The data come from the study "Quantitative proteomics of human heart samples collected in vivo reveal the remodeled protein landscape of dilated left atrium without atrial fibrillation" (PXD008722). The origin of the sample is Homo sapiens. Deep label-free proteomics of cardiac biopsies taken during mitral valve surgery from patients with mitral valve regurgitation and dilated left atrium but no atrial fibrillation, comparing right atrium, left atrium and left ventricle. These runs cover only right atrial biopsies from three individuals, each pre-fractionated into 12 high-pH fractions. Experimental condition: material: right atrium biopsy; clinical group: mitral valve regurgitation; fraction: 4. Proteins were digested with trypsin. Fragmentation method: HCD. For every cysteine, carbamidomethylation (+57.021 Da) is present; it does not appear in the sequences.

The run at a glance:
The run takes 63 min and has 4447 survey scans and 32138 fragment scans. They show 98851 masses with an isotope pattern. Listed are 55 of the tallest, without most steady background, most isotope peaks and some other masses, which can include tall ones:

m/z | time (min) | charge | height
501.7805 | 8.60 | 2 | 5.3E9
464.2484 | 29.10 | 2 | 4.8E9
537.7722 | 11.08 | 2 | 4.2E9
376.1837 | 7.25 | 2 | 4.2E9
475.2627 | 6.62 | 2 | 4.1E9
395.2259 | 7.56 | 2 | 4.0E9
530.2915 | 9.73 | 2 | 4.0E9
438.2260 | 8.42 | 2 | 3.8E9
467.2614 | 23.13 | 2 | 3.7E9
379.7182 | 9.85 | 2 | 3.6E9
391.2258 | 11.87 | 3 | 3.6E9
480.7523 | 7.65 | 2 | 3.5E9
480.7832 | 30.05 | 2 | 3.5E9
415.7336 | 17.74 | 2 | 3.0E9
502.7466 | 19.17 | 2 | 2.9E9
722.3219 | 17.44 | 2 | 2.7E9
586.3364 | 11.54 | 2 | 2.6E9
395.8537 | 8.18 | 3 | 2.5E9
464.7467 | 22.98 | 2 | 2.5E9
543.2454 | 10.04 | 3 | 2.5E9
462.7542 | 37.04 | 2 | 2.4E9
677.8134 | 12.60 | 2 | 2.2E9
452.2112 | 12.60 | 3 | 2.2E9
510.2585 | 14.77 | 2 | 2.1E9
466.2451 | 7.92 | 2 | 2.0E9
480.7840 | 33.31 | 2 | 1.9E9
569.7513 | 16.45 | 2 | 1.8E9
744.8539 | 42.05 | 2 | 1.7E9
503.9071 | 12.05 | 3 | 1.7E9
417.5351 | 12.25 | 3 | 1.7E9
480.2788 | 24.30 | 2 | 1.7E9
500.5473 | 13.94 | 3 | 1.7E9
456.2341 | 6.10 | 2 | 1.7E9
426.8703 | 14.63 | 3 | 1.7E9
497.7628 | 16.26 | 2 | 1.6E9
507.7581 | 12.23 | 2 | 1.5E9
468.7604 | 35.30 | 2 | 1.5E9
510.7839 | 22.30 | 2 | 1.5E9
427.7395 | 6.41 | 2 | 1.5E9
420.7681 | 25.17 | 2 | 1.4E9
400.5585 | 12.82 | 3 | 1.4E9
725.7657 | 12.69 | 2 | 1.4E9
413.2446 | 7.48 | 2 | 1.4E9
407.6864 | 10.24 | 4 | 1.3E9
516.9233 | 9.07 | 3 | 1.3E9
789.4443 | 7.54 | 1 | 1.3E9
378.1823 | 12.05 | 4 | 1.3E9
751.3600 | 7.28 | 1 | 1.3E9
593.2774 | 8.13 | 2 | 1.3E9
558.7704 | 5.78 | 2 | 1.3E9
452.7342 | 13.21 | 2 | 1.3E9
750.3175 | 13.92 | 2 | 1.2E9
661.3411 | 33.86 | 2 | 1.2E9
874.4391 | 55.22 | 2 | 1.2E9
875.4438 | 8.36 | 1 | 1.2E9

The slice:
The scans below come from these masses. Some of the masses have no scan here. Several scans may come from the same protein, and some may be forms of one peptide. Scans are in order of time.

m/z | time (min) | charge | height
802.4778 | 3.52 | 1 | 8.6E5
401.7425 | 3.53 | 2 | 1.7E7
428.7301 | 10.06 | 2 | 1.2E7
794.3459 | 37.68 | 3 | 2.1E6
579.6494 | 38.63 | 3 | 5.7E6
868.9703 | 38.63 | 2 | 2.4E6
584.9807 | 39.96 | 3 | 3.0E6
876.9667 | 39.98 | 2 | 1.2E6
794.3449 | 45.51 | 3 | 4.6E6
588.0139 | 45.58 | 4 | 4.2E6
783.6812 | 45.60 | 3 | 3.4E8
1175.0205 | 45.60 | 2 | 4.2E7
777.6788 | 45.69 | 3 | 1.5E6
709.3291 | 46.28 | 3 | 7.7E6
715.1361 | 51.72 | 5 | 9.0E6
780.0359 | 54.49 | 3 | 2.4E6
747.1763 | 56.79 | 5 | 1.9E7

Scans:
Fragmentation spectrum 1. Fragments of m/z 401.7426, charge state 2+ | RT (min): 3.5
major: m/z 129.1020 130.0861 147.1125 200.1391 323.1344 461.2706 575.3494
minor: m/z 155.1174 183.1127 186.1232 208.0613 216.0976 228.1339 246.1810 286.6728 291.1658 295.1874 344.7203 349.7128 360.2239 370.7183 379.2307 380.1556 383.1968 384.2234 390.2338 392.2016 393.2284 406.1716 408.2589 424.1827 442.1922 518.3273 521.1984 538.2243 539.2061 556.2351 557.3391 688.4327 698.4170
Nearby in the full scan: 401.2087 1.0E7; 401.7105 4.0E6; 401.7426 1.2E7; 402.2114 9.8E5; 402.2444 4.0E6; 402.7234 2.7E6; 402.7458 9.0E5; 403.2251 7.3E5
Peak identities: 147.1125 -> y1 +K, 291.1658 -> y3 +GS, 390.2338 -> y4 +V, 518.3273 -> y5 +K, 575.3494 -> y6 +G, 688.4327 -> y7 +L, 344.7203 -> y7(2+), 228.1339 -> b2 +NL, 129.1020 -> y1-18, 130.0861 -> y1-17, 557.3391 -> y6-18, 200.1391 -> a2, 393.2284 -> prec-17(2+), 186.1232 -> internal GK
Hits:
#1 NLGKVGSK, secure
From: Albumin (ALB, P02768)

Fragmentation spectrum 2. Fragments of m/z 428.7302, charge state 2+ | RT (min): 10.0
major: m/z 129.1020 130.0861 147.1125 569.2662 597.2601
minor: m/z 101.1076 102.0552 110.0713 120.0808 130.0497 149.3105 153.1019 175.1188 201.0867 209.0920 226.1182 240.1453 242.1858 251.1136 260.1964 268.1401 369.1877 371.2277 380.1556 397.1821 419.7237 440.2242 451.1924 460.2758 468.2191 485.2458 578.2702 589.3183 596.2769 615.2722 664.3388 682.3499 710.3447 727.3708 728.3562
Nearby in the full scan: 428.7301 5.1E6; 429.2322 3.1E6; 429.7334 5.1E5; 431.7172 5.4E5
Peak identities: 147.1125 -> y1 +K, 260.1964 -> y2 +L, 460.2758 -> y4 +AE, 589.3183 -> y5 +E, 268.1401 -> b2 +[Gln->pyro-Glu]-QR, 397.1821 -> b3 +E, 468.2191 -> b4 +A, 597.2601 -> b5 +E, 710.3447 -> b6 +L, 129.1020 -> y1-18, 130.0861 -> y1-17, 242.1858 -> y2-18, 371.2277 -> y3-18, 251.1136 -> b2-17, 380.1556 -> b3-17, 451.1924 -> b4-17, 240.1453 -> a2, 369.1877 -> a3, 440.2242 -> a4, 569.2662 -> a5, 682.3499 -> a6, 419.7237 -> prec-18(2+), 201.0867 -> internal EA, 101.1076 -> K immonium, 102.0552 -> E immonium
Hits:
#1 [Gln->pyro-Glu]-QREAELK, secure
From: Ankyrin repeat domain-containing protein 1 (ANKRD1, Q15327)

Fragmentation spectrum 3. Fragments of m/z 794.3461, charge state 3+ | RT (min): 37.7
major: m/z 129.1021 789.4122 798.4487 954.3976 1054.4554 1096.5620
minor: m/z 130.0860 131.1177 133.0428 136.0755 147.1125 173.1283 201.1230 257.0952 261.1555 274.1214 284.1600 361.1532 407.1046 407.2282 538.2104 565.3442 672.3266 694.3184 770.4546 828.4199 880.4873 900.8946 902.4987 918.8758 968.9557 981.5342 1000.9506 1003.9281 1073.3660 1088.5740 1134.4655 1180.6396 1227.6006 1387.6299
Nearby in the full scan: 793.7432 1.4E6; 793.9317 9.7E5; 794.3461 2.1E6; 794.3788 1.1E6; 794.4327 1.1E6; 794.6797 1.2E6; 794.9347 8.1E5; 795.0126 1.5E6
Peak identities: 147.1125 -> y1 +K, 538.2104 -> y4 +CCA, 1073.3660 -> y9, 918.8758 -> y15(2+), 954.3976 -> y16(2+) +A, 1003.9281 -> y17(2+) +V, 1054.4554 -> y18(2+) +T, 1134.4655 -> y19(2+) +C, 274.1214 -> b2 +LC, 129.1021 -> y1-18, 130.0860 -> y1-17, 201.1230 -> y2-17, 361.1532 -> y3-17, 133.0428 -> C(cam) immonium, 136.0755 -> Y immonium
Hits:
#1 LCTVATLRETYGEM[Dioxidation]ADCCAK, uncertain
From: Albumin (ALB, P02768), if the peptide is right

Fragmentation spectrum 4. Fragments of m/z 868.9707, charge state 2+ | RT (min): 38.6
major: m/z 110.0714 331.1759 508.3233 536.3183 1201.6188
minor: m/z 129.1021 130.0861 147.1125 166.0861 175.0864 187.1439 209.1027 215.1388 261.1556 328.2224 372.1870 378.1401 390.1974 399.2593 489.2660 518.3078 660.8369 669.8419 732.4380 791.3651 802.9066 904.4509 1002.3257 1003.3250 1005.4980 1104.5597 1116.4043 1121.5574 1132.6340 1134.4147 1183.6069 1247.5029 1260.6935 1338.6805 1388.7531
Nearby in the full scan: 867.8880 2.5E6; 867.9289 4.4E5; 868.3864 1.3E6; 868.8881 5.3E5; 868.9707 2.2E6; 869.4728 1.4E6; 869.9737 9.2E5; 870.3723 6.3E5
Peak identities: 147.1125 -> y1 +K, 791.3651 -> y6, 904.4509 -> y7 +L, 1005.4980 -> y8 +T, 1104.5597 -> y9 +V, 1201.6188 -> y10 +P, 1338.6805 -> y11 +H, 669.8419 -> y11(2+), 215.1388 -> b2 +TL, 328.2224 -> b3 +L, 399.2593 -> b4 +A, 536.3183 -> b5 +H, 732.4380 -> b7 +PV, 1132.6340 -> b11, 1260.6935 -> b12 +Q, 1388.7531 -> b13 +Q, 129.1021 -> y1-18, 130.0861 -> y1-17, 331.1759 -> y2-18, 1183.6069 -> y10-18, 660.8369 -> y11-18(2+), 518.3078 -> b5-18, 187.1439 -> a2, 508.3233 -> a5, 209.1027 -> internal AH, 110.0714 -> H immonium
Hits:
#1 TLLAHPVTLGEQQW[Oxidation]K, probable
From: Ankyrin repeat domain-containing protein 1 (ANKRD1, Q15327)

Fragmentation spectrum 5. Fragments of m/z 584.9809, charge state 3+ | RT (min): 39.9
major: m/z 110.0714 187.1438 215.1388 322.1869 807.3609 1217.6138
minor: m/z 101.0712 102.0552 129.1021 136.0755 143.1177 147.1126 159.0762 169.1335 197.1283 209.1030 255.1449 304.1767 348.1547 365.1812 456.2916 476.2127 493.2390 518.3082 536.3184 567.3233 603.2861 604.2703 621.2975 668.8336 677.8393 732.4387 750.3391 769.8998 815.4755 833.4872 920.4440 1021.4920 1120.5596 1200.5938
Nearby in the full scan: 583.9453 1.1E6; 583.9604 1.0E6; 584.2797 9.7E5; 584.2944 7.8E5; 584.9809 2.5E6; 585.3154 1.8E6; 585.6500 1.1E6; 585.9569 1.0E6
Compared with scan 4, this peptide measures about 15.99 Da heavier. The peaks in common include scan 4's b2, b5, b7 and y1. Shifted by that mass: that scan's y6 to 807.3609, y7 to 920.4440, y8 to 1021.4920, y9 to 1120.5596, y10 to 1217.6138.
Peak identities: 147.1126 -> y1 +K, 365.1812 -> y2 +W[Dioxidation], 493.2390 -> y3 +Q, 621.2975 -> y4 +Q, 750.3391 -> y5 +E, 807.3609 -> y6 +G, 920.4440 -> y7 +L, 1021.4920 -> y8 +T, 1120.5596 -> y9 +V, 1217.6138 -> y10 +P, 677.8393 -> y11(2+) +H, 769.8998 -> y13(2+) +LA, 215.1388 -> b2 +TL, 536.3184 -> b5 +LAH, 732.4387 -> b7 +PV, 833.4872 -> b8 +T, 129.1021 -> y1-18, 348.1547 -> y2-17, 476.2127 -> y3-17, 603.2861 -> y4-18, 604.2703 -> y4-17, 1200.5938 -> y10-17, 668.8336 -> y11-18(2+), 197.1283 -> b2-18, 518.3082 -> b5-18, 815.4755 -> b8-18, 187.1438 -> a2, 209.1030 -> internal AH, 322.1869 -> internal LAH, 101.0712 -> Q immonium, 102.0552 -> E immonium, 110.0714 -> H immonium
Hits:
#1 TLLAHPVTLGEQQW[Dioxidation]K, probable
From: Ankyrin repeat domain-containing protein 1 (ANKRD1, Q15327)

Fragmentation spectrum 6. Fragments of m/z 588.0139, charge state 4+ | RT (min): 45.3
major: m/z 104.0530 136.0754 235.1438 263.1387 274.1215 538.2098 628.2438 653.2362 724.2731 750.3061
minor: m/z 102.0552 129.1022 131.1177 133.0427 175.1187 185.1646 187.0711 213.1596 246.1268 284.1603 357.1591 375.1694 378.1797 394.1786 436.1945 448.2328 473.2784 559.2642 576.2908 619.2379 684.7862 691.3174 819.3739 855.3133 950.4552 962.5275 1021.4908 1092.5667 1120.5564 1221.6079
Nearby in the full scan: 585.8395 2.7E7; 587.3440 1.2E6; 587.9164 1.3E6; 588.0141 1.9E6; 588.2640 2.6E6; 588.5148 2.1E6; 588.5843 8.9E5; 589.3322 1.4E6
Peak identities: 378.1797 -> y3 +CAK, 538.2098 -> y4 +C, 653.2362 -> y5 +D, 724.2731 -> y6 +A, 855.3133 -> y7 +M, 274.1215 -> b2 +LC, 375.1694 -> b3 +T, 129.1022 -> y1-18, 357.1591 -> b3-18, 246.1268 -> a2, 187.0711 -> internal GE, 102.0552 -> E immonium, 104.0530 -> M immonium, 133.0427 -> C(cam) immonium, 136.0754 -> Y immonium
Hits:
#1 LCTVATLRETYGEMADCCAK, probable
From: Albumin (ALB, P02768)

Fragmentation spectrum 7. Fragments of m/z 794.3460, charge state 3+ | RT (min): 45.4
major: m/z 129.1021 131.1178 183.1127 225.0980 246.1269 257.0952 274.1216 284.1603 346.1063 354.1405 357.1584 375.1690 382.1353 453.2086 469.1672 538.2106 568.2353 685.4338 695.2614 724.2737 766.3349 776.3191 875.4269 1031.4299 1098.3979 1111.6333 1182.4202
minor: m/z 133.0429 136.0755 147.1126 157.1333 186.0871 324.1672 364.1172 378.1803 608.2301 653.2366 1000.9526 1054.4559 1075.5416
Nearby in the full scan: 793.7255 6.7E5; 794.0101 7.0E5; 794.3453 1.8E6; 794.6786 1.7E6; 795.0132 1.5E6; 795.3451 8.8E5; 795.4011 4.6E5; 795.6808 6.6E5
Peak identities: 147.1126 -> y1 +K, 378.1803 -> y3 +CA, 538.2106 -> y4 +C, 653.2366 -> y5 +D, 724.2737 -> y6 +A, 1054.4559 -> y18(2+), 274.1216 -> b2 +LC, 375.1690 -> b3 +T, 129.1021 -> y1-18, 357.1584 -> b3-18, 246.1269 -> a2, 346.1063 -> internal EM[Dioxidation]A-18, 364.1172 -> internal EM[Dioxidation]A, 133.0429 -> C(cam) immonium, 136.0755 -> Y immonium
Hits:
#1 LCTVATLRETYGEM[Dioxidation]ADCCAK, outside chance
From: Albumin (ALB, P02768), if the peptide is right

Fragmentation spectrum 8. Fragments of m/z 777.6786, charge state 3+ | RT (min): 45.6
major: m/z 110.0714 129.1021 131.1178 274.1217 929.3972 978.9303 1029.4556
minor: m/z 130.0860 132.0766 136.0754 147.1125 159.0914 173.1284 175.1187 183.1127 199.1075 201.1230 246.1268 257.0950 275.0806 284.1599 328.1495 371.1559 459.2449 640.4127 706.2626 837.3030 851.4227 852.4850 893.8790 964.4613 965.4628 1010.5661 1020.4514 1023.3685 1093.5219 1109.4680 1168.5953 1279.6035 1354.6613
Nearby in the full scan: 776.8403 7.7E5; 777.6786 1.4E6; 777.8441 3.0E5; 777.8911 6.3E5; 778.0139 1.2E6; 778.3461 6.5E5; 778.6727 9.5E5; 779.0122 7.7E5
Peak identities: 147.1125 -> y1 +K, 706.2626 -> y6, 837.3030 -> y7 +M, 1023.3685 -> y9 +GE, 893.8790 -> y15(2+), 929.3972 -> y16(2+) +A, 978.9303 -> y17(2+) +V, 1029.4556 -> y18(2+) +T, 1109.4680 -> y19(2+) +C, 274.1217 -> b2 +LC, 129.1021 -> y1-18, 130.0860 -> y1-17, 201.1230 -> y2-17, 1020.4514 -> y18-18(2+), 246.1268 -> a2, 136.0754 -> Y immonium
Hits:
#1 LCTVATLRETYGEMAD[Dehydrated]CCAK, uncertain
From: Albumin (ALB, P02768), if the peptide is right

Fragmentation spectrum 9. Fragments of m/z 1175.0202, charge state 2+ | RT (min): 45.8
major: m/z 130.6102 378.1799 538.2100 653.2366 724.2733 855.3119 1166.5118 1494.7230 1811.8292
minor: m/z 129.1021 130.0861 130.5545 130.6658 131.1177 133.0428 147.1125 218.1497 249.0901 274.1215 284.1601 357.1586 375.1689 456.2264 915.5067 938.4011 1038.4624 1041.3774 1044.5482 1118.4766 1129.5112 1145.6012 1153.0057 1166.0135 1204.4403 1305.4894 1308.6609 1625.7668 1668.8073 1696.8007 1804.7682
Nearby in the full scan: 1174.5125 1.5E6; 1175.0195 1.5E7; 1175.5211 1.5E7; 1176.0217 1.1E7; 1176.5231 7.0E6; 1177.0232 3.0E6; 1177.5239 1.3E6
The same neutral mass as scan 6, at another charge and at about the same time. Recurring here: that scan's b2, b3, y3, y4, y5, y6 and y7.
Peak identities: 147.1125 -> y1 +K, 218.1497 -> y2 +A, 378.1799 -> y3 +C, 538.2100 -> y4 +C, 653.2366 -> y5 +D, 724.2733 -> y6 +A, 855.3119 -> y7 +M, 1041.3774 -> y9 +GE, 1204.4403 -> y10 +Y, 1305.4894 -> y11 +T, 1804.7682 -> y15, 938.4011 -> y16(2+) +A, 1038.4624 -> y18(2+) +TV, 1118.4766 -> y19(2+) +C, 274.1215 -> b2 +LC, 375.1689 -> b3 +T, 915.5067 -> b8, 1044.5482 -> b9 +E, 1145.6012 -> b10 +T, 1308.6609 -> b11 +Y, 1494.7230 -> b13 +GE, 1625.7668 -> b14 +M, 1696.8007 -> b15 +A, 1811.8292 -> b16 +D, 129.1021 -> y1-18, 130.0861 -> y1-17, 357.1586 -> b3-18, 456.2264 -> b4-18, 1668.8073 -> a15, 1166.0135 -> prec-18(2+), 1166.5118 -> prec-17(2+), 133.0428 -> C(cam) immonium
Hits:
#1 LCTVATLRETYGEMADCCAK, secure
From: Albumin (ALB, P02768)

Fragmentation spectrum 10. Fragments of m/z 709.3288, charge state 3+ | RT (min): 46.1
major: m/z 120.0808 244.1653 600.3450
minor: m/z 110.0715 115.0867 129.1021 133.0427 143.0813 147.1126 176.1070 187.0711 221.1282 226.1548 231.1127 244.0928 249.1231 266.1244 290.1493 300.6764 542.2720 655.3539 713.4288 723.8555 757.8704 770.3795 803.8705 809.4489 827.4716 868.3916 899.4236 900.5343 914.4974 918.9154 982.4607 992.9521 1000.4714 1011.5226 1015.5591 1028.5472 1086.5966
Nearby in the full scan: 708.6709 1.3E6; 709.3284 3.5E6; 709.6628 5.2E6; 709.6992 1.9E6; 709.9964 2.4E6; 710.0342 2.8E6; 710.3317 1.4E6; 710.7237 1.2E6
Peak identities: 147.1126 -> y1 +K, 244.1653 -> y2 +P, 900.5343 -> y8, 1015.5591 -> y9 +D, 1086.5966 -> y10 +A, 723.8555 -> y13(2+) +CQ[Deamidated]A, 803.8705 -> y14(2+) +C, 868.3916 -> y15(2+) +E, 918.9154 -> y16(2+) +T, 143.0813 -> b2 +AA, 290.1493 -> b3 +F, 129.1021 -> y1-18, 226.1548 -> y2-18, 115.0867 -> a2, 187.0711 -> internal AD, 221.1282 -> internal FT-28, 231.1127 -> internal FT-18, 249.1231 -> internal FT, 120.0808 -> F immonium, 133.0427 -> C(cam) immonium
Hits:
#1 AAFTECCQ[Deamidated]AADKAACLLPK, secure
From: Albumin (ALB, P02768)

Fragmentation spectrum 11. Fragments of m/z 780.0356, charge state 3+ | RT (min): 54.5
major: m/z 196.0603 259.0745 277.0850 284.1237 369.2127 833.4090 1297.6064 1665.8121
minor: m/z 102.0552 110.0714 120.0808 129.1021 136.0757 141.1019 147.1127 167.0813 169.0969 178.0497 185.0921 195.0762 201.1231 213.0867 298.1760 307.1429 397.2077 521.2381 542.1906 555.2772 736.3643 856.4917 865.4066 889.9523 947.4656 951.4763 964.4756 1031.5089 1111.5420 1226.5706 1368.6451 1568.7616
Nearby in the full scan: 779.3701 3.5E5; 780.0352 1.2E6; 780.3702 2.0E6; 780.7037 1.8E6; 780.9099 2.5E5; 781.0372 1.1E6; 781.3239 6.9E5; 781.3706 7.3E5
Peak identities: 147.1127 -> y1 +K, 307.1429 -> y2 +C, 521.2381 -> y4 +DV, 736.3643 -> y6 +SK, 865.4066 -> y7 +E, 964.4756 -> y8 +V, 1111.5420 -> y9 +F, 1226.5706 -> y10 +D, 1297.6064 -> y11 +A, 1368.6451 -> y12 +A, 1568.7616 -> y14 +SL, 1665.8121 -> y15 +P, 833.4090 -> y15(2+), 889.9523 -> y16(2+) +L, 947.4656 -> y17(2+) +D, 1031.5089 -> y19(2+) +PA, 277.0850 -> b2 +EM[Oxidation], 129.1021 -> y1-18, 213.0867 -> b2-64, 259.0745 -> b2-18, 542.1906 -> b5-18, 102.0552 -> a1, 141.1019 -> internal PA-28, 167.0813 -> internal PS-18, 169.0969 -> internal PA, 185.0921 -> internal PS, 201.1231 -> internal SL, 284.1237 -> internal PAD, 298.1760 -> internal LPS, 369.2127 -> internal PSLA, 397.2077 -> internal PADL, 555.2772 -> internal PSLAAD, 120.0808 -> F immonium
Hits:
#1 EM[Oxidation]PADLPSLAADFVESKDVCK, secure
From: Albumin (ALB, P02768)

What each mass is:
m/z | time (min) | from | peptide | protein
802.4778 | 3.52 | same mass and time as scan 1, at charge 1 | NLGKVGSK | ALB
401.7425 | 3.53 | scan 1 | NLGKVGSK | ALB
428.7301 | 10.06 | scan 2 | [Gln->pyro-Glu]-QREAELK | ANKRD1
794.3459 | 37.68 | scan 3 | LCTVATLRETYGEM[Dioxidation]ADCCAK (only a guess) | ALB, if the peptide is right
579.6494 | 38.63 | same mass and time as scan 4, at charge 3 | TLLAHPVTLGEQQW[Oxidation]K | ANKRD1
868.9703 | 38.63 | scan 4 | TLLAHPVTLGEQQW[Oxidation]K | ANKRD1
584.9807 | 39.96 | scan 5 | TLLAHPVTLGEQQW[Dioxidation]K | ANKRD1
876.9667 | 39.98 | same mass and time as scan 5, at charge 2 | TLLAHPVTLGEQQW[Dioxidation]K | ANKRD1
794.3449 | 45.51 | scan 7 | LCTVATLRETYGEM[Dioxidation]ADCCAK (only a guess) | ALB, if the peptide is right
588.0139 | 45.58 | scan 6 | LCTVATLRETYGEMADCCAK | ALB
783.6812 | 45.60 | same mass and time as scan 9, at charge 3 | LCTVATLRETYGEMADCCAK | ALB
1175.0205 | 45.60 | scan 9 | LCTVATLRETYGEMADCCAK | ALB
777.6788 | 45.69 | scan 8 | LCTVATLRETYGEMAD[Dehydrated]CCAK (only a guess) | ALB, if the peptide is right
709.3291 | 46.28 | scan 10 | AAFTECCQ[Deamidated]AADKAACLLPK | ALB
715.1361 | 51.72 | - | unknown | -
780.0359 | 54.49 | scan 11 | EM[Oxidation]PADLPSLAADFVESKDVCK | ALB
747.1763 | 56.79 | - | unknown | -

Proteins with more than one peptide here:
- Scans 1, 6, 9, 10 and 11: 4 peptides of Albumin (ALB, P02768). These scans cover residues 98-117, 187-205, 321-341 and 453-460 of its 609 residues. Scans 3, 7 and 8 may belong here too.
- Scans 2, 4 and 5: 2 peptides of Ankyrin repeat domain-containing protein 1 (ANKRD1, Q15327). These scans cover residues 47-61 and 65-71 of its 319 residues.